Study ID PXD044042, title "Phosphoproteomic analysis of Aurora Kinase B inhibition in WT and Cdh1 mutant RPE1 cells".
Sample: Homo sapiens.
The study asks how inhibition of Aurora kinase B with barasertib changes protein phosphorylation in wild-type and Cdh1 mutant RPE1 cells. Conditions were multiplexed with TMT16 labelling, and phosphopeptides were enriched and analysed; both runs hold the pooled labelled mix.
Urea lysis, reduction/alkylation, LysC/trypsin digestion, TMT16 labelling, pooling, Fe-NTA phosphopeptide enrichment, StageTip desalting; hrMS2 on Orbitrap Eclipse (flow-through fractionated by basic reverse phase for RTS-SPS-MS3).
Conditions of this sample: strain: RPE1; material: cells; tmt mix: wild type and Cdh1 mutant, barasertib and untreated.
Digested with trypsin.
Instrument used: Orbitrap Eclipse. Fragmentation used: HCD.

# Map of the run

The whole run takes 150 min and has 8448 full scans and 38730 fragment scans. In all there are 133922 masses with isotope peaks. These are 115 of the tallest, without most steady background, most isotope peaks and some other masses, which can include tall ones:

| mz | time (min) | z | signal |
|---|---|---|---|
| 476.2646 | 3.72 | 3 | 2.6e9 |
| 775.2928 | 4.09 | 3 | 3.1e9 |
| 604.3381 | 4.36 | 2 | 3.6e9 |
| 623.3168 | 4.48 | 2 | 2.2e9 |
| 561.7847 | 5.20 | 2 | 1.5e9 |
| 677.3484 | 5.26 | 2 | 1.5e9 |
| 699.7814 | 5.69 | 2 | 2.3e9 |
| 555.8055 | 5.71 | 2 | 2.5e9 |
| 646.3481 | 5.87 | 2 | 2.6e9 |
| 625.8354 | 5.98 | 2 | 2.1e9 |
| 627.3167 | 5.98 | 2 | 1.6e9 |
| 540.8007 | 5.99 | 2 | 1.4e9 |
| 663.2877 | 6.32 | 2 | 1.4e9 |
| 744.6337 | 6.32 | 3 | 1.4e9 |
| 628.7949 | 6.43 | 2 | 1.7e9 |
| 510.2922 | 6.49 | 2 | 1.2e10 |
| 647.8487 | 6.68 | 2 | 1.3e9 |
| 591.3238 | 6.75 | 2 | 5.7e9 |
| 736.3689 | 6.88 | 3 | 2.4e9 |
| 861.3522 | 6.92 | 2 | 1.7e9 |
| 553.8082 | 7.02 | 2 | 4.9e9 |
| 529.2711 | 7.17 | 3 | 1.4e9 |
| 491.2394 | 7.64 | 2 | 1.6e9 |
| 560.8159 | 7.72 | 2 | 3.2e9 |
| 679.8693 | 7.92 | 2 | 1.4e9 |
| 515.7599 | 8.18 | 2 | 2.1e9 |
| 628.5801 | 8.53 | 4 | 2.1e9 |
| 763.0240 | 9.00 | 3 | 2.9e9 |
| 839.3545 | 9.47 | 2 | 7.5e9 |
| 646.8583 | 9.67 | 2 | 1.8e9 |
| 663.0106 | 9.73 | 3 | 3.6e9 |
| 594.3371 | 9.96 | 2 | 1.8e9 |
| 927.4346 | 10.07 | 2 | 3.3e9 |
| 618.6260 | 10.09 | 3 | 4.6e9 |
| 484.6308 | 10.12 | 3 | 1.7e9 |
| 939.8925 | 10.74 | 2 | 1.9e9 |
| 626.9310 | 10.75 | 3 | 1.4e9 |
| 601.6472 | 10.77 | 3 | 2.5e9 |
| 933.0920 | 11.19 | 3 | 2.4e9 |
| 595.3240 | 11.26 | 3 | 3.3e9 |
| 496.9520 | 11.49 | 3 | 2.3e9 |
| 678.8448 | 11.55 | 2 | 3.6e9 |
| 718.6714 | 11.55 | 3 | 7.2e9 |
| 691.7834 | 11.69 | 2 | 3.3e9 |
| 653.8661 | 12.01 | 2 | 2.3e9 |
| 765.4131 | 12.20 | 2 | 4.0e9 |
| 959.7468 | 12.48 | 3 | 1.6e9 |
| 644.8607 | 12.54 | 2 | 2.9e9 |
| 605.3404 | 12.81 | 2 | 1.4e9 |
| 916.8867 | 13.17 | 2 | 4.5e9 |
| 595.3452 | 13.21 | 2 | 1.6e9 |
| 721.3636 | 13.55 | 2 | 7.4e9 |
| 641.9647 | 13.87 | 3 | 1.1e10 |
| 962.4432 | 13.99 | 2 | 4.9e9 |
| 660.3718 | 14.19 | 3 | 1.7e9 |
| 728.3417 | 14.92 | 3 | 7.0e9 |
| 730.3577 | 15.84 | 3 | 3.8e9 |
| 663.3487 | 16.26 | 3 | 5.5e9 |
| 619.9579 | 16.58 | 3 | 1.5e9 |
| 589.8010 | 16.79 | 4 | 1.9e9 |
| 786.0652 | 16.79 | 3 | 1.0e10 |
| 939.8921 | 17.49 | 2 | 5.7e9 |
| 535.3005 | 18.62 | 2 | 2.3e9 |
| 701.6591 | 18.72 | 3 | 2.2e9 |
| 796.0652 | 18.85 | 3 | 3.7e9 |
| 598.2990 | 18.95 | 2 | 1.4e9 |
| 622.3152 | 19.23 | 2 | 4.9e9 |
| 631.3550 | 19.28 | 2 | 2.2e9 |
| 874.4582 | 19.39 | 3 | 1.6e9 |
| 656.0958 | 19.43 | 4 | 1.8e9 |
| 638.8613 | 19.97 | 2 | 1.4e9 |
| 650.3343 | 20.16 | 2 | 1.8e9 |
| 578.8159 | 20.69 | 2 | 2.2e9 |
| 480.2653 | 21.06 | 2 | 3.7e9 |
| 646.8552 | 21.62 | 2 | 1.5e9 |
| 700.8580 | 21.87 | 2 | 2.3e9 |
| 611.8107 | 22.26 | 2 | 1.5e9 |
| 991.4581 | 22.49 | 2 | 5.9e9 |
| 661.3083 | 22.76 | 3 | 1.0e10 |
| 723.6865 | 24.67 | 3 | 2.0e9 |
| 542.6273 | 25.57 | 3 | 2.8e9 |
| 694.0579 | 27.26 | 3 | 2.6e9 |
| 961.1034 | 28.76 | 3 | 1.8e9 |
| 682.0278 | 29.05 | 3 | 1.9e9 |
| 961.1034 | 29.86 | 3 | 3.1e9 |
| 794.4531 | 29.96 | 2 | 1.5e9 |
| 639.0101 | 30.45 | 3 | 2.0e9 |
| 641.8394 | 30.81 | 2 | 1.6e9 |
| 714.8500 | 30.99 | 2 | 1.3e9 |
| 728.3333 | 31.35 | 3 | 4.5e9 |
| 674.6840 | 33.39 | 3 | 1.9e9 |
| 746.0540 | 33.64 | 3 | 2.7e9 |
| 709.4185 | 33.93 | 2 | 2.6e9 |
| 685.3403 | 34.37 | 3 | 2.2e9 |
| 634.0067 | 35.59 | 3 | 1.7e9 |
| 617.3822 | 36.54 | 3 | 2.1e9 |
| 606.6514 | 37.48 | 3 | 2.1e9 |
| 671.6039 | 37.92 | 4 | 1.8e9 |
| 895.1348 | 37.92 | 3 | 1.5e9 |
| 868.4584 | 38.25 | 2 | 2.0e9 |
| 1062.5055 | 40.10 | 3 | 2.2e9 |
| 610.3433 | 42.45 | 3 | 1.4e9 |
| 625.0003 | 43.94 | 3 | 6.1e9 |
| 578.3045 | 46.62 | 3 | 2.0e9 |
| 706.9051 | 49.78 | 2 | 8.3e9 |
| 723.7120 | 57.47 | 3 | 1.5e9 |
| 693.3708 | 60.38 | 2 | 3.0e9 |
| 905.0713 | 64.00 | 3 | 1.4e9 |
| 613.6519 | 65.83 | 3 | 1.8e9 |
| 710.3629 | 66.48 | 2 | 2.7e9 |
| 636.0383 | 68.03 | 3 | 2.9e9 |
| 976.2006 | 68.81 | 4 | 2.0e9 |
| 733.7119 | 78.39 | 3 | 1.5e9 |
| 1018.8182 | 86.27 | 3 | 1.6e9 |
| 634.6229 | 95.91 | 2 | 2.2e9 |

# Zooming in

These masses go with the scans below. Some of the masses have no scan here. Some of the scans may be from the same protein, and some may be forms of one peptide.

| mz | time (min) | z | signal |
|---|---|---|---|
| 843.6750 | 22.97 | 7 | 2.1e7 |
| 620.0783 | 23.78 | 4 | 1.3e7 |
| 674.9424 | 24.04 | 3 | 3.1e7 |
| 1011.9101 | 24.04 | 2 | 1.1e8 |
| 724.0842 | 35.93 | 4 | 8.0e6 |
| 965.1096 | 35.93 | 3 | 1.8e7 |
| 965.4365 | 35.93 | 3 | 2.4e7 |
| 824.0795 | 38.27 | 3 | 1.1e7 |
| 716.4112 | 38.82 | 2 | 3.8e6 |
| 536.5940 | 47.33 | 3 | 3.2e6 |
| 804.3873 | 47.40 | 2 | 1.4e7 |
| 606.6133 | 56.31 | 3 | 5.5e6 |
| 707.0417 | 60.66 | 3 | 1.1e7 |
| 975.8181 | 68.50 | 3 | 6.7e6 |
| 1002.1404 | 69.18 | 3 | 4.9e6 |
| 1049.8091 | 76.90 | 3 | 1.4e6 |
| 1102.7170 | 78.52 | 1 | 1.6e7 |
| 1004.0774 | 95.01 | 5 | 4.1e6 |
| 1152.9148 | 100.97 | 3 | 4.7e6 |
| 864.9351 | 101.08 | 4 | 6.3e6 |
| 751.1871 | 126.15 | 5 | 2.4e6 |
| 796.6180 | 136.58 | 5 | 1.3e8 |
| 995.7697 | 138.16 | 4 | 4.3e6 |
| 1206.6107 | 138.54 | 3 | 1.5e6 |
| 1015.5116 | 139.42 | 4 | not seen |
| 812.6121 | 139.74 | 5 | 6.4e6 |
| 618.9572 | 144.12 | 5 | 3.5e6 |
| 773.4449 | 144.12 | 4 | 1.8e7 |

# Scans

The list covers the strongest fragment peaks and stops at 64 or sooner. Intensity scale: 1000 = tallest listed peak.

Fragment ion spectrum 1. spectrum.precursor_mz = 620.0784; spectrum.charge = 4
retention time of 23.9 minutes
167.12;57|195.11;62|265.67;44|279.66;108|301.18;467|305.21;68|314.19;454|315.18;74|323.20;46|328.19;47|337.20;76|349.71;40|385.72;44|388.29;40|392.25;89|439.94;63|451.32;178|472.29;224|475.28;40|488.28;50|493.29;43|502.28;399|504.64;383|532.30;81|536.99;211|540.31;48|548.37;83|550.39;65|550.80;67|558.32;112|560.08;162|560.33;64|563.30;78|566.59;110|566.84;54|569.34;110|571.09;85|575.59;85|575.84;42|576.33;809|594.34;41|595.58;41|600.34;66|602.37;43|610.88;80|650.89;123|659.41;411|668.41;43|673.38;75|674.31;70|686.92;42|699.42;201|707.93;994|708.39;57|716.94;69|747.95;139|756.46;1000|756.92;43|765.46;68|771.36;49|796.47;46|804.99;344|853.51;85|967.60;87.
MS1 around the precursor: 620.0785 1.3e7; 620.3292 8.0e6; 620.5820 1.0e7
Annotated peaks: y11-H3PO4 2+ (756.46), y10-H3PO4 2+ (707.93), b3-H3PO4 (576.33), y9-H3PO4 2+ (659.41), y12-H3PO4 2+ (804.99), y1 (451.32), b1 (392.25), y6-H3PO4 (967.60), y13-H3PO4 2+ (853.51), y2 (548.37), y8-H3PO4 2+ (610.88), b4-H3PO4 (673.38), b3 (674.31), tag ion (305.21), internal PP (195.11), internal PP-CO (167.12), y9 2+ (708.39), b4 (771.36), b2 (493.29), y10 2+ (756.92), precursor-H3PO4 4+ (595.58), b2-H2O (475.28)
Top hit: (tmtpro)-STT(ph)PPPPPPRPPS(ph)RPK(tmtpro) - probable

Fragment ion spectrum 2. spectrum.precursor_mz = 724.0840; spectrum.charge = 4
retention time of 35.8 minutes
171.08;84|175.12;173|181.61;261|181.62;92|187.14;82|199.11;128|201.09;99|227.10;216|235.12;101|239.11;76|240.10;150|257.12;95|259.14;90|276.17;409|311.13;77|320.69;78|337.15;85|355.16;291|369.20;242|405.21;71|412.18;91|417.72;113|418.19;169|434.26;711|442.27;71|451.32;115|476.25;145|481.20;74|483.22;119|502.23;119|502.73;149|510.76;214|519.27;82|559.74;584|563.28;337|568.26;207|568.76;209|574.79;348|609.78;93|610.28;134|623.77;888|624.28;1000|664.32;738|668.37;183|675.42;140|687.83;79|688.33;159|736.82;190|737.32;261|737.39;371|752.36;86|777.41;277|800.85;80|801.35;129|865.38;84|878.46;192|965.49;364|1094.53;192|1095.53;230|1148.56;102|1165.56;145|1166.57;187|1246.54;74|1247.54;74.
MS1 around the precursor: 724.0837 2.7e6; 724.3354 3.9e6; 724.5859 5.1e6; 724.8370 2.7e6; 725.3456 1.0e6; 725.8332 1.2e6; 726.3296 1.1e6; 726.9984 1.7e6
Annotated peaks: b8 2+ M+1 (624.28), b8 2+ (623.77), y6 (664.32), b1 (434.26), b7 2+ (559.74), y2 (276.17), b4-H3PO4 (737.39), y9 (965.49), b8-H3PO4 2+ (574.79), y5 (563.28), internal QPE (355.16), y7 (777.41), b10 2+ M+1 (737.32), b4-H3PO4 2+ (369.20), y10 M+1 (1095.53), internal PE (227.10), b7-H3PO4 2+ (510.76), y8 (878.46), y10 (1094.53), b10 2+ (736.82), y11 M+1 (1166.57), b3 (668.37), y1 (175.12), b4 2+ (418.19), b6 2+ M+1 (502.73), y4 (476.25), y11 (1165.56), b11 2+ M+1 (801.35), internal PE-CO (199.11), internal QPEQ (483.22), b6 2+ (502.23), b5-H3PO4 2+ (417.72), b8-H3PO4 (1148.56), internal PH (235.12), internal AE (201.09), internal QQ (257.12), internal PADQ (412.18), y2-NH3 (259.14), internal QPE-H2O (337.15), b11 2+ (800.85), b10-H3PO4 2+ (687.83), b8 M+1 (1247.54), b8 (1246.54), y3 (405.21)
Top hit: (tmtpro)-EPHS(ph)PADQPEQQAESTLTSAETR - secure

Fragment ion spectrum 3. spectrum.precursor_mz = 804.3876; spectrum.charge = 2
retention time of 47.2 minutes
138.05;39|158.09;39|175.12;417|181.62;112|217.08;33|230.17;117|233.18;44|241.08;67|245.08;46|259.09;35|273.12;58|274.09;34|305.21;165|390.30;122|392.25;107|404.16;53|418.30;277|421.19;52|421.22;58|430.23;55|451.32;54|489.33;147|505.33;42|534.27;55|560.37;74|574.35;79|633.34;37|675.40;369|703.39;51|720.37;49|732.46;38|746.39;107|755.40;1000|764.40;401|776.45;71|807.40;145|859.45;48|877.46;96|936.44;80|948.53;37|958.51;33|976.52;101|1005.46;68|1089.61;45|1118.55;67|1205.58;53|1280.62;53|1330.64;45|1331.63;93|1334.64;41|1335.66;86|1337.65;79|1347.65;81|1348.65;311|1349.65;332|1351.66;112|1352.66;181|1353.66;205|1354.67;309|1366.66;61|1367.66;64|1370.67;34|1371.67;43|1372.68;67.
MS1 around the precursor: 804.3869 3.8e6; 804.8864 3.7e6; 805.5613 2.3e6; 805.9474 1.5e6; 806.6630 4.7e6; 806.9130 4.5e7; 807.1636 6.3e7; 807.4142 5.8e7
Annotated peaks: precursor-H3PO4 2+ (755.40), y1 (175.12), tag ion (305.21), y7 (807.40), b1 (392.25), b7-H3PO4 (976.52), b6-H3PO4 (877.46), y8 (936.44), b3-H3PO4 (574.35), y9-H3PO4 (1005.46), y10-H3PO4 (1118.55), y2-NH3 (273.12), y4 (534.27), y3-NH3 (404.16), y3 (421.19), b4-H3PO4 (703.39), y6 (720.37), b8-H3PO4 (1089.61), b2 (505.33), y1-NH3 (158.09), y5 (633.34)
Top hit: (tmtpro)-SLS(ph)ESSVIMDR - secure

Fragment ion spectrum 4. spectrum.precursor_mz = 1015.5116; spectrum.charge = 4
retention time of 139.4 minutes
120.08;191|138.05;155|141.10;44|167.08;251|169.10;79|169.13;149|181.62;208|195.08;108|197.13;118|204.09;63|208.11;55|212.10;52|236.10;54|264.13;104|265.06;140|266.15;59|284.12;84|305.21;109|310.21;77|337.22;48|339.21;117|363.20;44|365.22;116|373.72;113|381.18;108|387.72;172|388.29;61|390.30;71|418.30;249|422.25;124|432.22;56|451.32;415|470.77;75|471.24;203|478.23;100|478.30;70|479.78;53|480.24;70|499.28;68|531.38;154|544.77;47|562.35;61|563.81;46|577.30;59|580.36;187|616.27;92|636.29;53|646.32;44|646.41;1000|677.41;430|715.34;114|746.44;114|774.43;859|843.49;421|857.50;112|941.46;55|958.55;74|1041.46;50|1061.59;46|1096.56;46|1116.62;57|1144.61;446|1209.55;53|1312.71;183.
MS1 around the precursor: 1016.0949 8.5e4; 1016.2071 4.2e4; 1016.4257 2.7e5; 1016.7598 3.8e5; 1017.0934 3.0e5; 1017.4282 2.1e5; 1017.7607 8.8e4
Annotated peaks: b3 (646.41), b8 (1144.61), y3 (677.41), y5-H3PO4 (843.49), y1 (451.32), b1 (418.30), y5 2+ (471.24), imm. F (120.08), y2 (580.36), b10 (1312.71), b2 (531.38), internal PV-CO (169.13), internal S(ph)P (265.06), y5-H3PO4 2+ (422.25), internal PV (197.13), y3 2+ (339.21), internal PAPV (365.22), y4-H3PO4 (746.44), y4-H3PO4 2+ (373.72), b5 (857.50), tag ion (305.21), internal PPAD (381.18), internal PPPAD (478.23), internal GEP (284.12), internal PA (169.10), internal PVL (310.21), b6 (958.55), a1 (390.30), internal PPADV (480.24), internal PAPVL (478.30), y2-H2O (562.35), internal PPPADV (577.30), internal PAP (266.15), a8 (1116.62), y5 (941.46), internal PN (212.10), y6 2+ (544.77), y7-H3PO4 (1061.59), internal PA-CO (141.10), internal PPPA (363.20)
Top hit: (tmtpro)-ILDPNTGEPAPVLSS(ph)PPPADVSTFLAFPS(ph)PEK(tmtpro) - uncertain or (tmtpro)-ILDPNTGEPAPVLSSPPPADVS(ph)TFLAFPS(ph)PEK(tmtpro) - outside chance or (tmtpro)-ILDPNTGEPAPVLS(ph)SPPPADVSTFLAFPS(ph)PEK(tmtpro) - outside chance or (tmtpro)-ILDPNTGEPAPVLSSPPPADVST(ph)FLAFPS(ph)PEK(tmtpro) - outside chance

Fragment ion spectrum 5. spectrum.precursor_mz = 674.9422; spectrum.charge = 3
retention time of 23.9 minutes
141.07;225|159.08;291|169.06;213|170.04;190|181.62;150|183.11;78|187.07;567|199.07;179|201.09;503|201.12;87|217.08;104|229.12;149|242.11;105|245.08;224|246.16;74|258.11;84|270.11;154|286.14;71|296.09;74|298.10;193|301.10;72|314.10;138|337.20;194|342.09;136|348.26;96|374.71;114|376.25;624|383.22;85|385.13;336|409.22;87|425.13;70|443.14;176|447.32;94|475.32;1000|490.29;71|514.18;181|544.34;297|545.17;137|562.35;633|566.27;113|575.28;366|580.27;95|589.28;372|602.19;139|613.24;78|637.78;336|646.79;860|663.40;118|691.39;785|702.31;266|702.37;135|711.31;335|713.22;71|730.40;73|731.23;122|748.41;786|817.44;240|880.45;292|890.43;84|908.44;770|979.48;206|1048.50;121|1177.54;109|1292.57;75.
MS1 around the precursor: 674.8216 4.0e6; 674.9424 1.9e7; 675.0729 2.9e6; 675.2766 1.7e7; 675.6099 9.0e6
Annotated peaks: b2 (475.32), b5 (748.41), b4 (691.39), b6 (908.44), b3 (562.35), b1 (376.25), internal EG (187.07), y2-H2O (201.09), b3-H2O (544.34), a6 (880.45), internal EG-CO (159.08), internal ED (245.08), internal EG-H2O (169.06), b7 (979.48), internal SE-H2O (199.07), internal EV (229.12), b8-H3PO4 (1048.50), a4 (663.40), b9-H3PO4 (1177.54), internal SE (217.08), a1 (348.26), a2 (447.32), internal EV-CO (201.12), y3-H2O (258.11), b6-H2O (890.43), b10-H3PO4 (1292.57), b5-H2O (730.40), internal VEG (286.14)
Top hit: (tmtpro)-AVSEGC(cam)AS(ph)EDEVEGEA - secure

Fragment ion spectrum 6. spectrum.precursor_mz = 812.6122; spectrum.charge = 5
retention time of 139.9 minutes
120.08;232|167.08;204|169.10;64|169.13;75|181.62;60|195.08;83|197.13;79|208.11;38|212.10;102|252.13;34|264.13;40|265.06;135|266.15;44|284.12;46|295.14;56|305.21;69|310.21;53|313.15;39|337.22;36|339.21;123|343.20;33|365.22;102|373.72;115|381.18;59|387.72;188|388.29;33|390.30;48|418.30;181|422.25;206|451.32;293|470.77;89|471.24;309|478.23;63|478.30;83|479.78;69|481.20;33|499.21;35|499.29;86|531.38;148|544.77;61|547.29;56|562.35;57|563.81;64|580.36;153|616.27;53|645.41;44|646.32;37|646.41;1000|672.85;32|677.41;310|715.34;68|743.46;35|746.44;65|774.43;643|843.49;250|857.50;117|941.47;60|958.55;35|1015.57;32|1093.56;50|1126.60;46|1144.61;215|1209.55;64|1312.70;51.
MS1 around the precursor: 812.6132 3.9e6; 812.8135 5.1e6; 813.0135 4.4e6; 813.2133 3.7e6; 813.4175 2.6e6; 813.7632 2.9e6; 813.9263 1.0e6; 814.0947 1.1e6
Annotated peaks: b3 (646.41), y3 (677.41), y5 2+ (471.24), y1 (451.32), y5-H3PO4 (843.49), imm. F (120.08), b8 (1144.61), y5-H3PO4 2+ (422.25), b1 (418.30), y2 (580.36), b2 (531.38), internal S(ph)P (265.06), y3 2+ (339.21), b5 (857.50), y4-H3PO4 2+ (373.72), internal PAPV (365.22), internal PN (212.10), internal PAPVL (478.30), internal PV (197.13), internal PV-CO (169.13), tag ion (305.21), y4-H3PO4 (746.44), internal PA (169.10), internal PPPAD (478.23), y6 2+ (544.77), y5 (941.47), internal PPAD (381.18), y2-H2O (562.35), internal PNT-H2O (295.14), internal PVL (310.21), b10 (1312.70), a1 (390.30), internal GEP (284.12), b8-H2O (1126.60), internal PAP (266.15), internal PNT (313.15), b6 (958.55), b4 (743.46), internal PNTGE (499.21), b7 (1015.57)
Top hit: (tmtpro)-ILDPNTGEPAPVLSS(ph)PPPADVSTFLAFPS(ph)PEK(tmtpro) - uncertain or (tmtpro)-ILDPNTGEPAPVLSSPPPADVS(ph)TFLAFPS(ph)PEK(tmtpro) - outside chance or (tmtpro)-ILDPNTGEPAPVLS(ph)SPPPADVSTFLAFPS(ph)PEK(tmtpro) - outside chance or (tmtpro)-ILDPNTGEPAPVLSSPPPADVST(ph)FLAFPS(ph)PEK(tmtpro) - outside chance

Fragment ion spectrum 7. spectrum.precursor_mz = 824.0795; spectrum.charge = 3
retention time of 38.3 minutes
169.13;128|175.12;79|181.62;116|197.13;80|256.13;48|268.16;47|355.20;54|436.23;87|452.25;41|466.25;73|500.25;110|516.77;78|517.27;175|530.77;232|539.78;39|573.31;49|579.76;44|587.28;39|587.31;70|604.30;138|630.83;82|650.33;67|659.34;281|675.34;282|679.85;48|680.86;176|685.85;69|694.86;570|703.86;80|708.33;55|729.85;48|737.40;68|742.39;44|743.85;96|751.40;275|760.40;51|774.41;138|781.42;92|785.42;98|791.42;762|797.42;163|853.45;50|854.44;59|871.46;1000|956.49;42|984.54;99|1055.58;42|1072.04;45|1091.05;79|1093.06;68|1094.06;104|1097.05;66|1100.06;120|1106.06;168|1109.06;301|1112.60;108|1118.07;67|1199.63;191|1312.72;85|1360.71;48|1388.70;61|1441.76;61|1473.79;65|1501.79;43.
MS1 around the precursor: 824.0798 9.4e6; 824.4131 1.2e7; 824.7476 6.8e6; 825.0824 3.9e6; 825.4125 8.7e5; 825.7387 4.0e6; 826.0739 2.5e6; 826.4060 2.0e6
Annotated peaks: y9 (871.46), precursor-H3PO4 3+ (791.42), b11-H3PO4 2+ (694.86), y7 (675.34), b10-H3PO4 2+ (659.34), b12-H3PO4 2+ (751.40), b7-H3PO4 2+ (530.77), y13 (1199.63), y5 (517.27), y6 (604.30), y8 (774.41), internal PV-CO (169.13), y5-NH3 (500.25), y12 (1112.60), y10 (984.54), b11 2+ (743.85), y9 2+ (436.23), y14 (1312.72), b9-H3PO4 2+ (630.83), internal PV (197.13), y1 (175.12), b6-H3PO4 2+ (466.25), b8-H3PO4 2+ (587.31), y15 (1441.76), b11-H3PO4 (1388.70), y9-NH3 (854.44), b10 2+ (708.33), internal PVAS (355.20), y9-H2O (853.45), internal ASP (256.13), internal PVA (268.16), b7 2+ (579.76), b12-H3PO4 (1501.79), y11 (1055.58), y19 2+ (956.49), internal PVASP (452.25), y6-NH3 (587.28)
Top hit: (tmtpro)-S(ph)SRGQEEISGALPVASPASSR - favoured or (tmtpro)-SS(ph)RGQEEISGALPVASPASSR - outside chance

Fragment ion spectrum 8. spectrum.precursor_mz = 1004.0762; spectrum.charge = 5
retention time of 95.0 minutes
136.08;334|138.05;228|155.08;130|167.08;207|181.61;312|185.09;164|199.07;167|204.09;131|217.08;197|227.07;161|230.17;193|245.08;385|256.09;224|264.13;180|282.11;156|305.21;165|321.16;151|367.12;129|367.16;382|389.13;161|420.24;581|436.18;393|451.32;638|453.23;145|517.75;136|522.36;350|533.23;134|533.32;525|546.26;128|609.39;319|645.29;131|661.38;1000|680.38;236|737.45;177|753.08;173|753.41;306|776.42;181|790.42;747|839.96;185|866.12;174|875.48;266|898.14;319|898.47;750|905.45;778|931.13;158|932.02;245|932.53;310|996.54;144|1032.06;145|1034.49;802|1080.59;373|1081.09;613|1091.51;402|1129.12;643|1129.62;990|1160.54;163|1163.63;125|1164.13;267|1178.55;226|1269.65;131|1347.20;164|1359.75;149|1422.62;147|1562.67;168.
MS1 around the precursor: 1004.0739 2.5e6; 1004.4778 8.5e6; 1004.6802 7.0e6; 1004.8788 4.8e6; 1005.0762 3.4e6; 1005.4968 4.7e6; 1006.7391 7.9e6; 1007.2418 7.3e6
Annotated peaks: b3 (661.38), y17 2+ M+1 (1129.62), b6 (1034.49), b5 (905.45), b4 (790.42), y17 2+ (1129.12), y1 (451.32), y16 2+ M+1 (1081.09), b1 (420.24), b2 (533.32), b7 (1091.51), internal ED (245.08), internal PGPD (367.16), y16 2+ (1080.59), y2 (522.36), imm. Y (136.08), y3 (609.39), y13 2+ M+1 (932.53), y17 3+ M+1 (753.41), y18-H3PO4 2+ M+1 (1164.13), y12 2+ (875.48), y13 2+ (932.02), y9 2+ (680.38), b8 (1178.55), internal PS-H2O (167.08), internal SE (217.08), y11 2+ (839.96), y4 (737.45), y17 3+ (753.08), b12-H2O (1562.67), internal SE-H2O (199.07), tag ion (305.21), internal PS (185.09), b8-H2O (1160.54), internal ED-H2O (227.07), internal DEGS (389.13), y9 (1359.75), b10 (1422.62), y15 2+ (1032.06), y14 2+ (996.54), internal PG (155.08), y18-H3PO4 2+ (1163.63)
Top hit: (tmtpro)-DLQEDEGSEDASLYGEPSPGPDS(ph)PPAELAYRPPLWEQSAK(tmtpro) - favoured or (tmtpro)-DLQEDEGSEDASLYGEPS(ph)PGPDSPPAELAYRPPLWEQSAK(tmtpro) - outside chance or (tmtpro)-DLQEDEGSEDAS(ph)LYGEPSPGPDSPPAELAYRPPLWEQSAK(tmtpro) - outside chance

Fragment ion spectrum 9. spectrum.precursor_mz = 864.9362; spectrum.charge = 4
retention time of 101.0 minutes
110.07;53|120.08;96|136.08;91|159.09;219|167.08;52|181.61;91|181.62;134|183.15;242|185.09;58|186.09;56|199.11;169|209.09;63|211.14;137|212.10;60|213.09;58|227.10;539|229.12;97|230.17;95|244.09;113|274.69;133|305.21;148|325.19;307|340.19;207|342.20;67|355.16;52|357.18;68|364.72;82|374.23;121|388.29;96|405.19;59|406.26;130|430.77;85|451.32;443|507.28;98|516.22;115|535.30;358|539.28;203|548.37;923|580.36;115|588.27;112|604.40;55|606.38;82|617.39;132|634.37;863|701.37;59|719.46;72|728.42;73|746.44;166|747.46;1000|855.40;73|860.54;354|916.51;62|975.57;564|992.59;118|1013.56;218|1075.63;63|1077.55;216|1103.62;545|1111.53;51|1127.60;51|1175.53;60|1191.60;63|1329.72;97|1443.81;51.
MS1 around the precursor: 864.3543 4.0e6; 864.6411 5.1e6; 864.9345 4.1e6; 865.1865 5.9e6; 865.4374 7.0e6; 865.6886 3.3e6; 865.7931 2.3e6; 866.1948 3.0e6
Annotated peaks: b4 (747.46), y2 (548.37), b3 (634.37), b6 (975.57), b7 (1103.62), internal PE (227.10), y1 (451.32), b2 (535.30), b5 (860.54), internal PIN (325.19), internal PI-CO (183.15), imm. W (159.09), y7-H3PO4 (1077.55), internal PEI (340.19), y7-H3PO4 2+ (539.28), internal PE-CO (199.11), y4-H3PO4 (746.44), tag ion (305.21), internal PI (211.14), y2 2+ (274.69), y3-H3PO4 (617.39), b1 (406.26), internal DQ (244.09), y7 2+ (588.27), internal EV (229.12), b9 (1329.72), a3 (606.38), a4 (719.46), internal LDQ (357.18), internal EVL (342.20), y8-H3PO4 (1191.60), a7 (1075.63), internal PE-H2O (209.09), y7 (1175.53), internal NP (212.10), y10-H3PO4 2+ (701.37), internal PS (185.09), internal GQ (186.09), internal QPE (355.16), internal PS-H2O (167.08), y7-CH4SO (1111.53)
Top hit: (tmtpro)-TEVLLDQPEIWGSGQPINPSM(ox)ES(ph)PK(tmtpro) - secure

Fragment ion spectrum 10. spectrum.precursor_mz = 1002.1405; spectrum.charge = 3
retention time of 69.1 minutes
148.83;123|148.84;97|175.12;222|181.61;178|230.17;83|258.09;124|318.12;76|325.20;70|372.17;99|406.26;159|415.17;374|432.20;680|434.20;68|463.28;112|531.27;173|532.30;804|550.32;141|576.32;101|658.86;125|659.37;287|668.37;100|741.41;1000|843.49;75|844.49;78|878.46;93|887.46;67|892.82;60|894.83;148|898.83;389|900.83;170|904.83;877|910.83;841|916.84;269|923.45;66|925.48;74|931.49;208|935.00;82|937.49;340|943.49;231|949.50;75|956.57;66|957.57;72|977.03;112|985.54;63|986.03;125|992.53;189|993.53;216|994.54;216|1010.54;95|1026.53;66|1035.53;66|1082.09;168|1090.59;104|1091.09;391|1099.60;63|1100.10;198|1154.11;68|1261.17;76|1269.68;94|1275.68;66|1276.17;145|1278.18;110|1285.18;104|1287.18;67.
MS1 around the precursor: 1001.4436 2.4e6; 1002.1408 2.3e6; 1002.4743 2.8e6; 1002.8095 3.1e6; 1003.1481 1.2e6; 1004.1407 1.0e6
Annotated peaks: y6 (741.41), b3-H3PO4 (532.30), y3 (432.20), y3-NH3 (415.17), y1 (175.12), y9-H3PO4 M+1 (993.53), y9-H3PO4 M+2 (994.54), y9-H3PO4 (992.53), y4 (531.27), b1 (406.26), y12-H3PO4 2+ (658.86), b2 (463.28), b6-H3PO4 M+1 (844.49), y2-NH3 (318.12), b6-H3PO4 (843.49), b7-H3PO4 M+1 (957.57), internal PAR (325.20), b6-H2O (923.45), b7-H3PO4 (956.57)
Top hit: (tmtpro)-TGS(ph)PLTIGPGASS(ph)PARPAT(ph)PLVPC(cam)R - uncertain or (tmtpro)-TGSPLT(ph)IGPGASS(ph)PARPAT(ph)PLVPC(cam)R - outside chance or (tmtpro)-TGS(ph)PLTIGPGAS(ph)SPARPAT(ph)PLVPC(cam)R - outside chance

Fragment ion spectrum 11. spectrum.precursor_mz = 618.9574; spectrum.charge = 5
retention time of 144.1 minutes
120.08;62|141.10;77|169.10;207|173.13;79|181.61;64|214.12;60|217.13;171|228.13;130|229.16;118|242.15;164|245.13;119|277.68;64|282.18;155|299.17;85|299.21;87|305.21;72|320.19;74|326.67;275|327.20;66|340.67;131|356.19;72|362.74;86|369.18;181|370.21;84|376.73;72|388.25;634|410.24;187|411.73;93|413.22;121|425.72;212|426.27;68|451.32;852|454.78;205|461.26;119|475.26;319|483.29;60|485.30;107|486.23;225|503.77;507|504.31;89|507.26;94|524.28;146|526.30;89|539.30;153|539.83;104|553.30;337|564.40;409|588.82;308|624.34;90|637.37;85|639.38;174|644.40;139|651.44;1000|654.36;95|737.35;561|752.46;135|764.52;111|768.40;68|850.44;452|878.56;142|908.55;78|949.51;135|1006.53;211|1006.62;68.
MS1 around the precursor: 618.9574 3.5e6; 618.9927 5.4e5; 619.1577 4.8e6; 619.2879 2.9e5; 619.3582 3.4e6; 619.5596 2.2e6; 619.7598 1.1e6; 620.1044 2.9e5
Annotated peaks: y3 (651.44), y1 (451.32), b4 (737.35), b5 (850.44), y2 (564.40), b1 (486.23), b7 (1006.53), internal PA (169.10), internal ALQP (410.24), b4-H3PO4 (639.38), internal PF-CO (217.13), internal LQ (242.15), internal PAL (282.18), internal PALQN (524.28), y5 (878.56), y9 2+ (644.40), b5-H3PO4 (752.46), b6 (949.51), internal NI (228.13), internal PFPA (413.22), internal PF (245.13), y4 (764.52), b2-H3PO4 (485.30), internal PFPALQ (654.36), internal PFPAL (526.30), internal GVAA (299.17), internal PALQNI (637.37), b7-H3PO4 (908.55), internal PA-CO (141.10), tag ion (305.21), internal LQN (356.19), y6 (1006.62), internal GLVG (327.20), imm. F (120.08), internal AAA (214.12)
Top hit: (tmtpro)-T(ph)PPGLVGVAAALQPFPALQNISLK(tmtpro) - secure

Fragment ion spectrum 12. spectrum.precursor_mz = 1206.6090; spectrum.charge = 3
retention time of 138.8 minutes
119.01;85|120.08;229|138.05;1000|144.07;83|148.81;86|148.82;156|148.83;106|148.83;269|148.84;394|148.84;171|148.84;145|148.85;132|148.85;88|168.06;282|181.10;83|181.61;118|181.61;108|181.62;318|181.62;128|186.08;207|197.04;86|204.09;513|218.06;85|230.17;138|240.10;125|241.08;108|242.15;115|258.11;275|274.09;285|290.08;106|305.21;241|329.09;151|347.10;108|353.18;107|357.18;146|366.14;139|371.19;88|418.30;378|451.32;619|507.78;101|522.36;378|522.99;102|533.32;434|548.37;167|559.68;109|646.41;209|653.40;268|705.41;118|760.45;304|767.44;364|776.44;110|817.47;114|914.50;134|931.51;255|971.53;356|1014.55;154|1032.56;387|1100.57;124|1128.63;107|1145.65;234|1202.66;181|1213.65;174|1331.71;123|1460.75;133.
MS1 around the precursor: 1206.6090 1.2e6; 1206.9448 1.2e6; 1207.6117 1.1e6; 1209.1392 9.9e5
Annotated peaks: y1 (451.32), b2 (533.32), b7 (1032.56), b1 (418.30), y2 (522.36), y4 (767.44), y6 (971.53), b4 (760.45), internal EQ (258.11), y3 (653.40), b6 (931.51), tag ion (305.21), b8 (1145.65), imm. F (120.08), b3 (646.41), b9 (1202.66), y8 (1213.65), b7-H2O (1014.55), internal EGC(cam)-H2O (329.09), internal QEV (357.18), y5 (914.50), b11 (1460.75), internal EQ-H2O (240.10), y7 (1100.57), b10 (1331.71), internal QL (242.15), b5 (817.47), internal EGC(cam) (347.10), b8-NH3 (1128.63), internal EQL-H2O (353.18), internal C(cam)E (290.08), internal EQL (371.19), internal GC(cam) (218.06)
Top hit: (tmtpro)-LDLNGNTLGEEGC(cam)EQLQEVLEGFNMAK(tmtpro) with an M+1 precursor - secure

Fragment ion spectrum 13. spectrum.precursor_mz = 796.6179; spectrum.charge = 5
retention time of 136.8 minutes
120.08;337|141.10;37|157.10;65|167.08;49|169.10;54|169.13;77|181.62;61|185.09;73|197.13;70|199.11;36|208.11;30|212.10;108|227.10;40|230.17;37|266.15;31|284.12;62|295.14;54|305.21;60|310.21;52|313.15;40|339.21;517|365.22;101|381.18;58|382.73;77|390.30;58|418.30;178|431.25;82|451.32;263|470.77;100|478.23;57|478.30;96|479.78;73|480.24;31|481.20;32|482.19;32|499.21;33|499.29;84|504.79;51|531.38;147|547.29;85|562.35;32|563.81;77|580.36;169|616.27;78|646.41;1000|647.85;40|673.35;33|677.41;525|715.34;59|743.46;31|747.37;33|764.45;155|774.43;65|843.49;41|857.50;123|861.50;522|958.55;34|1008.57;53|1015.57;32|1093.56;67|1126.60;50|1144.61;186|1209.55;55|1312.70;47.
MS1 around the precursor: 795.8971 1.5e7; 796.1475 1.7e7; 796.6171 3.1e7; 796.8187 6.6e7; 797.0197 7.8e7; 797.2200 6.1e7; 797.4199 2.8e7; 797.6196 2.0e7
Annotated peaks: b3 (646.41), y3 (677.41), y5 (861.50), y3 2+ (339.21), imm. F (120.08), y1 (451.32), b8 (1144.61), b1 (418.30), y2 (580.36), y4 (764.45), b2 (531.38), b5 (857.50), internal PN (212.10), internal PAPV (365.22), internal PAPVL (478.30), y5 2+ (431.25), internal PV-CO (169.13), y4 2+ (382.73), internal PS (185.09), internal PV (197.13), internal PS-CO (157.10), internal GEP (284.12), tag ion (305.21), internal PPAD (381.18), a1 (390.30), internal PPPAD (478.23), internal PA (169.10), internal PNT-H2O (295.14), y6 (1008.57), internal PVL (310.21), y6 2+ (504.79), b8-H2O (1126.60), internal PS-H2O (167.08), b10 (1312.70), y5-H2O (843.49), internal EP (227.10), internal PNT (313.15), internal PA-CO (141.10), internal EP-CO (199.11), b6 (958.55), internal PNTGE (499.21), y2-H2O (562.35), b7 (1015.57), internal PPADV (480.24), internal PAP (266.15), b4 (743.46)
Top hit: (tmtpro)-ILDPNTGEPAPVLSS(ph)PPPADVSTFLAFPSPEK(tmtpro) - uncertain or (tmtpro)-ILDPNTGEPAPVLSSPPPADVS(ph)TFLAFPSPEK(tmtpro) - outside chance or (tmtpro)-ILDPNTGEPAPVLS(ph)SPPPADVSTFLAFPSPEK(tmtpro) - outside chance or (tmtpro)-ILDPNTGEPAPVLSSPPPADVST(ph)FLAFPSPEK(tmtpro) - outside chance

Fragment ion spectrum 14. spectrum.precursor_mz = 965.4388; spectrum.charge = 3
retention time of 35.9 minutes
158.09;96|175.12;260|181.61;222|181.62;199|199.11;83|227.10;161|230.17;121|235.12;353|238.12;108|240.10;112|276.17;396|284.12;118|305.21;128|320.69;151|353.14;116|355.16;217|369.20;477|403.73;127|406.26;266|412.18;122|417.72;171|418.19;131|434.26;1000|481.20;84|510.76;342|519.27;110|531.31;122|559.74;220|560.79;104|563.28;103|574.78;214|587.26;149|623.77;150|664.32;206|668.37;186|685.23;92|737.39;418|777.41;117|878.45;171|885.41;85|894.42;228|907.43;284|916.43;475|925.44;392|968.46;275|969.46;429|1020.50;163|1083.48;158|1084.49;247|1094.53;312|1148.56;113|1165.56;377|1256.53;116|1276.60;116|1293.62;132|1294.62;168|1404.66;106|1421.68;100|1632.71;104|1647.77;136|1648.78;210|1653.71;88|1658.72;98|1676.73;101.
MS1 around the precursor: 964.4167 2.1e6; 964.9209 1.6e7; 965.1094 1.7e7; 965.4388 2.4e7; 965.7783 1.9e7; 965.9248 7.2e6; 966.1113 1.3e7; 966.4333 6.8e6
Annotated peaks: b1 (434.26), b4-H3PO4 2+ (369.20), b4-H3PO4 (737.39), y2 (276.17), y11 (1165.56), internal PH (235.12), b7-H3PO4 2+ (510.76), y10 (1094.53), a1 (406.26), y1 (175.12), b7 2+ (559.74), internal QPE (355.16), b8-H3PO4 2+ (574.78), y15 M+1 (1648.78), y6 (664.32), b3 (668.37), b5-H3PO4 2+ (417.72), y8 (878.45), y12 M+1 (1294.62), b7-H3PO4 (1020.50), internal PE (227.10), b8 2+ (623.77), y15 (1647.77), y12 (1293.62), b4 2+ (418.19), tag ion (305.21), b2 (531.31), internal PADQ (412.18), internal PAD (284.12), y7 (777.41), y12-NH3 (1276.60), b8-H3PO4 (1148.56), y13-NH3 (1404.66), y5 (563.28), y13 (1421.68), y1-NH3 (158.09), internal PHS(ph)PAD (685.23), internal PE-CO (199.11)
Top hit: (tmtpro)-EPHS(ph)PADQPEQQAESTLTSAETR with an M+1 precursor - favoured or (tmtpro)-EPHS(ph)PADQPEQ(deam)QAESTLTSAETR - outside chance

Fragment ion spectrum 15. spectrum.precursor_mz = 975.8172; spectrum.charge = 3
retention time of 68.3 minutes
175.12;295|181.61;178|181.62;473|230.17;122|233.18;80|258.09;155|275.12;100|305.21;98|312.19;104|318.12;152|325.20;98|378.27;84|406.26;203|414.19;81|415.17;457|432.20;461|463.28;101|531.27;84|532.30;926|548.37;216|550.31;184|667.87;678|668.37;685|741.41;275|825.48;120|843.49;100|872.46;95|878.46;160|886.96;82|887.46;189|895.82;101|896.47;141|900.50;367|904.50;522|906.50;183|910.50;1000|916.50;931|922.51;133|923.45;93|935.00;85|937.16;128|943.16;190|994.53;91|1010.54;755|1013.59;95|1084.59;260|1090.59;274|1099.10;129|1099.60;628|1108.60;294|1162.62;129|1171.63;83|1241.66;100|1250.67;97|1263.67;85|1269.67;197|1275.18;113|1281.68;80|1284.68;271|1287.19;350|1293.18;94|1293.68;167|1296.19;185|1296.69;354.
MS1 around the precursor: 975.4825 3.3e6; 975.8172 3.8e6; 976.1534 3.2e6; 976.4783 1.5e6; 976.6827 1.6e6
Annotated peaks: b3-H3PO4 (532.30), y9 (1010.54), y12 2+ M+1 (668.37), y12 2+ (667.87), y22-H3PO4 2+ M+1 (1099.60), y3 (432.20), y3-NH3 (415.17), y1 (175.12), y6 (741.41), b1 (406.26), y18-H3PO4 2+ M+1 (887.46), y2-NH3 (318.12), y8-NH3 (896.47), y22-H3PO4 2+ (1099.10), internal PLT (312.19), b2 (463.28), b6-H3PO4 (843.49), internal PAR (325.20), tag ion (305.21), b8-H3PO4 (1013.59), b6-H2O (923.45), y4 (531.27), a1 (378.27), y18-H3PO4 2+ (886.96), y3-H2O (414.19)
Top hit: (tmtpro)-TGS(ph)PLTIGPGASS(ph)PARPATPLVPC(cam)R with an M+1 precursor - favoured or (tmtpro)-TGS(ph)PLTIGPGAS(ph)SPARPATPLVPC(cam)R with an M+1 precursor - outside chance or (tmtpro)-TGSPLT(ph)IGPGASS(ph)PARPATPLVPC(cam)R with an M+1 precursor - outside chance

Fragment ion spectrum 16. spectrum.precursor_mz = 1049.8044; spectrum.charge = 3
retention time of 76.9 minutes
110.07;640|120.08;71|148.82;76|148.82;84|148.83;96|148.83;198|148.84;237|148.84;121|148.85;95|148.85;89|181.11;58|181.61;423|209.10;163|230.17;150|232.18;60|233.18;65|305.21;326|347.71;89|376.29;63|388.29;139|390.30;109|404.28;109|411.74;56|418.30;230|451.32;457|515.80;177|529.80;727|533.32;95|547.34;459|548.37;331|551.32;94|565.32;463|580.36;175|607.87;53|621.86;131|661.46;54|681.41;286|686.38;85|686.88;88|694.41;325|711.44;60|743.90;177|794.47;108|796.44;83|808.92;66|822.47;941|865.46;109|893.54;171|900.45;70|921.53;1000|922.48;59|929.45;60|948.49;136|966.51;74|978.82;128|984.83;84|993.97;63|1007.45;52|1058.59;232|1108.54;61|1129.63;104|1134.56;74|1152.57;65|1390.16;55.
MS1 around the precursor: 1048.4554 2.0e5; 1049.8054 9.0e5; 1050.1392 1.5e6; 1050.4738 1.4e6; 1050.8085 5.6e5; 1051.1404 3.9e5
Annotated peaks: b5 (921.53), b4 (822.47), b6 2+ (529.80), imm. H (110.07), b7 2+ (565.32), b2 (547.34), y1 (451.32), tag ion (305.21), b3 (694.41), y3 (681.41), b6 (1058.59), b1 (418.30), b10 2+ (743.90), y2 (580.36), a5 (893.54), internal HA (209.10), b8 2+ (621.86), a1 (390.30), y5-H3PO4 (865.46), a4 (794.47), b7 (1129.63), b9 2+ M+1 (686.88), b9 2+ (686.38), y4 (796.44), y6-H3PO4 (966.51), imm. F (120.08), b13-H3PO4 2+ (900.45), y8-H3PO4 (1152.57), internal HA-CO (181.11)
Top hit: (tmtpro)-IEFQVHALEDES(ph)DGETS(ph)DTEK(tmtpro) - probable or (tmtpro)-IEFQVHALEDES(ph)DGET(ph)SDTEK(tmtpro) - outside chance

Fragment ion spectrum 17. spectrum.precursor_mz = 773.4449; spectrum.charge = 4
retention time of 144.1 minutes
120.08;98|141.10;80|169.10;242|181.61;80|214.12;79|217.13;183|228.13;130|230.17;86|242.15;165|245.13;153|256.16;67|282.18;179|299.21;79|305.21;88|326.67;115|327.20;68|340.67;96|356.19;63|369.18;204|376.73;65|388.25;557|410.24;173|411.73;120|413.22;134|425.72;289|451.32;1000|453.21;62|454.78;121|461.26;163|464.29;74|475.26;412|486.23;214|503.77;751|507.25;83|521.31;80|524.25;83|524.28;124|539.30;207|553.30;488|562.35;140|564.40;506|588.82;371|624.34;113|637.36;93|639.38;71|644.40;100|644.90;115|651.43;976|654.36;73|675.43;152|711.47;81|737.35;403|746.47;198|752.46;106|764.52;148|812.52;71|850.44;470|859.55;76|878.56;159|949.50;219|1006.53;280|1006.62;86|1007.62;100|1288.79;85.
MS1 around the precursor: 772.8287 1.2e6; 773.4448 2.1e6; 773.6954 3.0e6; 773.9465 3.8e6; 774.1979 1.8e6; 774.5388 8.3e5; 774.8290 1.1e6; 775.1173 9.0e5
The same neutral mass as scan 11, at another charge and at about the same time. The peaks in common include that scan's b7, y1, y2, y3, y4, y5, y6 and y9 2+.
Annotated peaks: y1 (451.32), y3 (651.43), y2 (564.40), b5 (850.44), b4 (737.35), b7 (1006.53), b6 (949.50), b1 (486.23), internal PAL (282.18), internal ALQP (410.24), internal VAA (242.15), y5 (878.56), y4 (764.52), internal PFPA (413.22), internal GVA (228.13), internal PALQN (524.28), y9 2+ M+1 (644.90), b5-H3PO4 (752.46), b8-H3PO4 (1007.62), y9 2+ (644.40), imm. F (120.08), internal PALQNI (637.36), tag ion (305.21), y6 (1006.62), internal PPGLVG (521.31), internal AAA (214.12), internal PPGLV (464.29), internal PFPALQ (654.36), b4-H3PO4 (639.38), internal GLVG (327.20), internal VGV (256.16), internal LQN (356.19)
Top hit: (tmtpro)-T(ph)PPGLVGVAAALQPFPALQNISLK(tmtpro) - secure
Further peaks fit a co-eluting peptide: (tmtpro)-GTVLALTENNFDDTIAEGITFIK(tmtpro) (4+), giving b3 (562.35), b4 (675.43), y3 (711.47), b5 (746.47), y4 (812.52), b6 (859.55)

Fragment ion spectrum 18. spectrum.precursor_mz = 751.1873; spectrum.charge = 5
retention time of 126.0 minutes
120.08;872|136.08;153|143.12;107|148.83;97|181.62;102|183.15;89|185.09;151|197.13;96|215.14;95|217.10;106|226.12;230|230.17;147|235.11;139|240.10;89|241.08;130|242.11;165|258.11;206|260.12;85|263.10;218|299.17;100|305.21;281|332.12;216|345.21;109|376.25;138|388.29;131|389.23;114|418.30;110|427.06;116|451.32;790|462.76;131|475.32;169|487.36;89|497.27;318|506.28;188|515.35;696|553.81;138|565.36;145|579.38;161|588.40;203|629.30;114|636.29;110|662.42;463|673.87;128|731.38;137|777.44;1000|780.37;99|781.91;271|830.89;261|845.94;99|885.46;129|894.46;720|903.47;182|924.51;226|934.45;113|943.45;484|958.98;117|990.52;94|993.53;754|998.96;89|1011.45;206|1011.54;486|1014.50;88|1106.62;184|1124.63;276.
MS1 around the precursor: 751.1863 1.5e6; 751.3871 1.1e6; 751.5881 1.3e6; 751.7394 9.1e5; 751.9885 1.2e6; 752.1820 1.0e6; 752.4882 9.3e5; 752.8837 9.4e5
Annotated peaks: b4 (777.44), imm. F (120.08), y1 (451.32), b6-H2O (993.53), y13-H3PO4 2+ (894.46), b2 (515.35), b6 (1011.54), y13 2+ (943.45), b3 (662.42), tag ion (305.21), b7 (1124.63), y11-H3PO4 2+ (781.91), y11 2+ (830.89), internal PQ (226.12), b5 (924.51), internal FD (263.10), internal QE (258.11), b7-H2O (1106.62), internal TTG-H2O (242.11), y2 (579.38), internal FS (235.11), y10-H3PO4 2+ (731.38), y9-H3PO4 2+ (673.87), y14-H3PO4 2+ (958.98), y13 3+ (629.30), y13-H2O 2+ (934.45), internal FS-H2O (217.10), internal GIQ (299.17), y12-H3PO4 2+ (845.94), y10 2+ (780.37), internal IT-H2O (197.13), internal IT (215.14), y14-H2O 2+ (998.96), a2 (487.36), internal QE-H2O (240.10), internal TTG (260.12)
Top hit: (tmtpro)-PLFDFSLITTGIQEPQTDETRNS(ph)PTQK(tmtpro) - uncertain or (tmtpro)-PLFDFSLITTGIQEPQTDETRNSPT(ph)QK(tmtpro) - outside chance or (tmtpro)-PLFDFSLITTGIQEPQTDET(ph)RNSPTQK(tmtpro) - outside chance

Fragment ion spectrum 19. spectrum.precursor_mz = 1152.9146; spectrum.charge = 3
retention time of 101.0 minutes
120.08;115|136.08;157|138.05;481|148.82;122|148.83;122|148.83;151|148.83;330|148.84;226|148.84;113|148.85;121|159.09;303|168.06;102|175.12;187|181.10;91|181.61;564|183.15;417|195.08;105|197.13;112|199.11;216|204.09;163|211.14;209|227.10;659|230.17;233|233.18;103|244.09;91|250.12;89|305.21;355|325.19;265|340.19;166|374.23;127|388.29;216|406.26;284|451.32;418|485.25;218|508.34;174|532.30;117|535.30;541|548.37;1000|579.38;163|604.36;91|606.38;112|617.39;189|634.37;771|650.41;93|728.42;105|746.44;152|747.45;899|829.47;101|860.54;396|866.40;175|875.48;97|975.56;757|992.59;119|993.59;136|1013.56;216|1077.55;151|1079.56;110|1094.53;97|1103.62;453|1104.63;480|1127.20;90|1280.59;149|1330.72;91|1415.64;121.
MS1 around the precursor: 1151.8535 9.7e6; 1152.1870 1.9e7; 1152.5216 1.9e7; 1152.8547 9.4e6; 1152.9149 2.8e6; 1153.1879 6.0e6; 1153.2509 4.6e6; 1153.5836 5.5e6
The same neutral mass as scan 9, in a different charge state and at about the same time. Recurring here: scan 9's b2, b3, b4, b5, b6, b7, y1 and y2.
Annotated peaks: y2 (548.37), b4 (747.45), b3 (634.37), b6 (975.56), internal PE (227.10), b2 (535.30), b7 M+1 (1104.63), b7 (1103.62), y1 (451.32), internal PI-CO (183.15), b5 (860.54), tag ion (305.21), imm. W (159.09), b1 (406.26), internal PIN (325.19), internal PE-CO (199.11), internal PI (211.14), y3-H3PO4 (617.39), internal PEI (340.19), y4-H3PO4 (746.44), y7-H3PO4 (1077.55), a3 (606.38), internal DQ (244.09)
Top hit: (tmtpro)-TEVLLDQPEIWGSGQPINPSM(ox)ES(ph)PK(tmtpro) - secure

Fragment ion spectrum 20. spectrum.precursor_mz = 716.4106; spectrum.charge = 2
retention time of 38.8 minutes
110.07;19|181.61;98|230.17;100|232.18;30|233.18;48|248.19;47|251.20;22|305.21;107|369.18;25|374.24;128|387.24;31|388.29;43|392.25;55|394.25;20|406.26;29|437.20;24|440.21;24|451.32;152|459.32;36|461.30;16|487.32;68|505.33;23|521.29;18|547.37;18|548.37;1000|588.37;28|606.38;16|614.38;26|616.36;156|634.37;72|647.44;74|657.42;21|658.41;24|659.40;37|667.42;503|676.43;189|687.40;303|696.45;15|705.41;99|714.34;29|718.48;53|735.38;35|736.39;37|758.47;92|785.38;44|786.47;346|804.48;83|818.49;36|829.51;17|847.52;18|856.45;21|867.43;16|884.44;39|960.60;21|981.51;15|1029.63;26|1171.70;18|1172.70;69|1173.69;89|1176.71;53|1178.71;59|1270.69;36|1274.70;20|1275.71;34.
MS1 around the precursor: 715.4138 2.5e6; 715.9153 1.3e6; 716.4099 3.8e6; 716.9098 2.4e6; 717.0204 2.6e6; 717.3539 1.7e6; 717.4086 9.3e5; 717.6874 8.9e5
Annotated peaks: y2 (548.37), precursor-H3PO4 2+ (667.42), b5-H3PO4 (786.47), b4-H3PO4 (687.40), b3-H3PO4 (616.36), y1 (451.32), tag ion (305.21), y3 (647.44), b2-H3PO4 (487.32), y4 (718.48), b4 (785.38), b5 (884.44), b3 (714.34), a5 (856.45), y6 (960.60), y5 (847.52), y5-H2O (829.51)
Top hit: (tmtpro)-S(ph)LEAVPK(tmtpro) - secure

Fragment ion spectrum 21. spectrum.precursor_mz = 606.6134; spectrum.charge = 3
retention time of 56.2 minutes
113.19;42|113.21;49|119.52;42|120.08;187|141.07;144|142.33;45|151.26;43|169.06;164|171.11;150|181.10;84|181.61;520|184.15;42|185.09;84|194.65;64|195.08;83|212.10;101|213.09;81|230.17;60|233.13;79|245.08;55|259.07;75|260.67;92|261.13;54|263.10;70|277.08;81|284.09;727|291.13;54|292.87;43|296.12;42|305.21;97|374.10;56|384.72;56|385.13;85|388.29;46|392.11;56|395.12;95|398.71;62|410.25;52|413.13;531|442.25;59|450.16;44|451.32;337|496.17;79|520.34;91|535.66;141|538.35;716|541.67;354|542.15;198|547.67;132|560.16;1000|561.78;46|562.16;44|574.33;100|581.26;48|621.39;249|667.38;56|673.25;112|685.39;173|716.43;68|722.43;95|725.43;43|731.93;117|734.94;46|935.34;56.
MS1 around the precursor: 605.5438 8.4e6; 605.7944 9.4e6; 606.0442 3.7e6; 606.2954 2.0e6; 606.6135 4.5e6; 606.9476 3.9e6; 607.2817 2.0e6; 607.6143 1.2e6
Annotated peaks: nothing assigned
Top hit: no confident match

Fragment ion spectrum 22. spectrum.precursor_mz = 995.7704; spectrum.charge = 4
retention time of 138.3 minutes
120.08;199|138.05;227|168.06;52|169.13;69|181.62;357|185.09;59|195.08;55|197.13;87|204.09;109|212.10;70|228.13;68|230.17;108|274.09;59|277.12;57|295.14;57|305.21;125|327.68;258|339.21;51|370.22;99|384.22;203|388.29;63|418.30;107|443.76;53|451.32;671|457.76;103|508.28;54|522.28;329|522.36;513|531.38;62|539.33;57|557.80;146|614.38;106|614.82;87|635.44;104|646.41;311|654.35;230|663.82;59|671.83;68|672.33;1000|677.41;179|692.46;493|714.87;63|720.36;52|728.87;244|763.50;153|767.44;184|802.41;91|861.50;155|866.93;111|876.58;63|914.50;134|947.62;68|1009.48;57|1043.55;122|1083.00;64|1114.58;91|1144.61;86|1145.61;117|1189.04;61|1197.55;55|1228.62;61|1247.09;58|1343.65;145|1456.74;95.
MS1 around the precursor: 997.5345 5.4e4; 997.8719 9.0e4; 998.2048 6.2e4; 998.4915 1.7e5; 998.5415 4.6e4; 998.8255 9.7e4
Annotated peaks: y1 (451.32), b3 (646.41), imm. F (120.08), y3 (677.41), y5 (861.50), tag ion (305.21), b8 M+1 (1145.61), b1 (418.30), b8 (1144.61), b2 (531.38), y3 2+ (339.21)
Top hit: (tmtpro)-ILDPNTGEPAPVLSS(ph)PPPADVSTFLAFPSPEK(tmtpro) with an M+1 precursor - outside chance or (tmtpro)-ILDPNTGEPAPVLSSPPPADVS(ph)TFLAFPSPEK(tmtpro) with an M+1 precursor - outside chance or (tmtpro)-ILDPNTGEPAPVLS(ph)SPPPADVSTFLAFPSPEK(tmtpro) with an M+1 precursor - outside chance or (tmtpro)-ILDPNTGEPAPVLSSPPPADVST(ph)FLAFPSPEK(tmtpro) with an M+1 precursor - outside chance

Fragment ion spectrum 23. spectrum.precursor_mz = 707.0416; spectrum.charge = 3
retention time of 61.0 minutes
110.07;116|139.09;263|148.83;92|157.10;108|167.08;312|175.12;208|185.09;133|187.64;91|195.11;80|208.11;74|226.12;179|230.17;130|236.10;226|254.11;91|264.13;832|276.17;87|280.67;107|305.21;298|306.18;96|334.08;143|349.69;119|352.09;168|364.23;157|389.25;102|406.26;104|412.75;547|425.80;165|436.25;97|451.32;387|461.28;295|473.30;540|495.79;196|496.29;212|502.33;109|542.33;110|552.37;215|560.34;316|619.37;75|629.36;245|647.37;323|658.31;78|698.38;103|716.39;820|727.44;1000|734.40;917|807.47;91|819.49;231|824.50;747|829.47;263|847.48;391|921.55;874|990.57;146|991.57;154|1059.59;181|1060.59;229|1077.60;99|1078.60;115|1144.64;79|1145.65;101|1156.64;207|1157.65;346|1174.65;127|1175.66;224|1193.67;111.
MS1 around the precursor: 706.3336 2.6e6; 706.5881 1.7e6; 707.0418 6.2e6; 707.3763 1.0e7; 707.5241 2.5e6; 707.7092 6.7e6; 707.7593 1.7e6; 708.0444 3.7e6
Annotated peaks: y6 (727.44), b5 (734.40), y8 (921.55), b5-H2O (716.39), y7 (824.50), y7 2+ (412.75), b2 (473.30), b6 (847.48), b4 (647.37), b3 (560.34), internal PS-H2O (167.08), tag ion (305.21), y8 2+ (461.28), b6-H2O (829.47), b4-H2O (629.36), a6 (819.49), y9-H3PO4 2+ M+1 (496.29), y1 (175.12), y9-H3PO4 2+ (495.79), internal PQ (226.12), internal PSS(ph) (352.09), y6 2+ (364.23), y9-H3PO4 M+1 (991.57), y9-H3PO4 (990.57), internal PSS(ph)-H2O (334.08), internal PS (185.09), y11-H3PO4 (1174.65), y10-H3PO4 M+1 (1078.60), b3-H2O (542.33), y4 (502.33), internal PS-CO (157.10), y3 (389.25), y10-H3PO4 (1077.60), internal PPQL (436.25), y7-NH3 (807.47), y2 (276.17), internal PP (195.11), a4 (619.37)
Top hit: (tmtpro)-PASSSLPSS(ph)PPPQLLTR - probable

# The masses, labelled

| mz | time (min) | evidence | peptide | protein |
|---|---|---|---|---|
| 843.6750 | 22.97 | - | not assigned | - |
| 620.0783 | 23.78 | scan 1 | (tmtpro)-STT(ph)PPPPPPRPPS(ph)RPK(tmtpro) | SGIP1 (or a close relative) |
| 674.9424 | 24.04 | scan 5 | (tmtpro)-AVSEGC(cam)AS(ph)EDEVEGEA | TBC1D2 |
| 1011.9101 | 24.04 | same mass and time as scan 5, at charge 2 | (tmtpro)-AVSEGC(cam)AS(ph)EDEVEGEA | TBC1D2 |
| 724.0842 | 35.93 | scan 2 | (tmtpro)-EPHS(ph)PADQPEQQAESTLTSAETR | ZNF106 |
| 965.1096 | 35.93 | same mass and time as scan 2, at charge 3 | (tmtpro)-EPHS(ph)PADQPEQQAESTLTSAETR | ZNF106 |
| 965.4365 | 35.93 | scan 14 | (tmtpro)-EPHS(ph)PADQPEQQAESTLTSAETR with an M+1 precursor (uncertain) | ZNF106 |
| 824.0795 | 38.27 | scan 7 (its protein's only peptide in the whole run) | (tmtpro)-S(ph)SRGQEEISGALPVASPASSR (site uncertain) | MTRR (rests on one peptide) |
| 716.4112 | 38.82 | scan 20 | (tmtpro)-S(ph)LEAVPK(tmtpro) | TBC1D2 |
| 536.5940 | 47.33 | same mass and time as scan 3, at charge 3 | (tmtpro)-SLS(ph)ESSVIMDR | ZNF106 |
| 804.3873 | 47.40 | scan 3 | (tmtpro)-SLS(ph)ESSVIMDR | ZNF106 |
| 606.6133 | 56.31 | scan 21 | not assigned | - |
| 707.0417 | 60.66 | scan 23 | (tmtpro)-PASSSLPSS(ph)PPPQLLTR | NUP88 |
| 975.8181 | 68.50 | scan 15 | (tmtpro)-TGS(ph)PLTIGPGASS(ph)PARPATPLVPC(cam)R with an M+1 precursor (site uncertain) | SGIP1 (or a close relative) |
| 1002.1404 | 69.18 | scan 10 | (tmtpro)-TGS(ph)PLTIGPGASS(ph)PARPAT(ph)PLVPC(cam)R (only a guess) | SGIP1 (or a close relative), if the peptide is right |
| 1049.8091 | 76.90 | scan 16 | (tmtpro)-IEFQVHALEDES(ph)DGETS(ph)DTEK(tmtpro) (site uncertain) | ZNF106 |
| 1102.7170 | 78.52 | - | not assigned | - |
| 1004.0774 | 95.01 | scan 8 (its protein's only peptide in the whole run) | (tmtpro)-DLQEDEGSEDASLYGEPSPGPDS(ph)PPAELAYRPPLWEQSAK(tmtpro) (site uncertain) | SPATA2L (rests on one peptide) |
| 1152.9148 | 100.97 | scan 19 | (tmtpro)-TEVLLDQPEIWGSGQPINPSM(ox)ES(ph)PK(tmtpro) | SGIP1 (or a close relative) |
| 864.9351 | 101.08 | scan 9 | (tmtpro)-TEVLLDQPEIWGSGQPINPSM(ox)ES(ph)PK(tmtpro) | SGIP1 (or a close relative) |
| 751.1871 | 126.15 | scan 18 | (tmtpro)-PLFDFSLITTGIQEPQTDETRNS(ph)PTQK(tmtpro) (site uncertain) | ZNF106 |
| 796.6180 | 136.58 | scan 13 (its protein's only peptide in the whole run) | (tmtpro)-ILDPNTGEPAPVLSS(ph)PPPADVSTFLAFPSPEK(tmtpro) (site uncertain) | RANGAP1 (rests on one peptide) |
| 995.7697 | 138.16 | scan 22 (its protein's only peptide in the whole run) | (tmtpro)-ILDPNTGEPAPVLSS(ph)PPPADVSTFLAFPSPEK(tmtpro) with an M+1 precursor (only a guess) | RANGAP1, if the peptide is right (rests on one peptide) |
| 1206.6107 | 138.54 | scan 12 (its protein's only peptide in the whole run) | (tmtpro)-LDLNGNTLGEEGC(cam)EQLQEVLEGFNMAK(tmtpro) with an M+1 precursor | RANGAP1 (rests on one peptide) |
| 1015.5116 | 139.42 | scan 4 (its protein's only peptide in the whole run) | (tmtpro)-ILDPNTGEPAPVLSS(ph)PPPADVSTFLAFPS(ph)PEK(tmtpro) (site uncertain) | RANGAP1 (rests on one peptide) |
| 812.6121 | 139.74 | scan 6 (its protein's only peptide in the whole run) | (tmtpro)-ILDPNTGEPAPVLSS(ph)PPPADVSTFLAFPS(ph)PEK(tmtpro) (site uncertain) | RANGAP1 (rests on one peptide) |
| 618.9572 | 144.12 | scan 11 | (tmtpro)-T(ph)PPGLVGVAAALQPFPALQNISLK(tmtpro) | TBC1D2 |
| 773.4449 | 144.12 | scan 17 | (tmtpro)-T(ph)PPGLVGVAAALQPFPALQNISLK(tmtpro) | TBC1D2 |

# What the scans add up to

- Scans 1, 9, 15 and 19: 3 peptides of Isoform 4 of SH3-containing GRB2-like protein 3-interacting protein 1 (SGIP1, Q9BQI5-4). These scans cover residues 182-206 and 231-271 of its 629 residues. Each could also come from a close relative. Scan 10 may belong here too.
- Scans 2, 3, 14, 16 and 18: 4 peptides of Zinc finger protein 106 (ZNF106, Q9H2Y7). These scans cover residues 378-404, 579-599, 859-869 and 1325-1347 of its 1883 residues.
- Scans 4, 6, 12 and 13: 2 peptides of Ran GTPase-activating protein 1 (RANGAP1, P46060). These scans cover residues 326-352 and 414-445 of its 587 residues. Scan 22 may belong here too.
- Scans 5, 11, 17 and 20: 3 peptides of TBC1 domain family member 2A (TBC1D2, Q9BYX2). These scans cover residues 40-46, 186-209 and 913-928 of its 928 residues.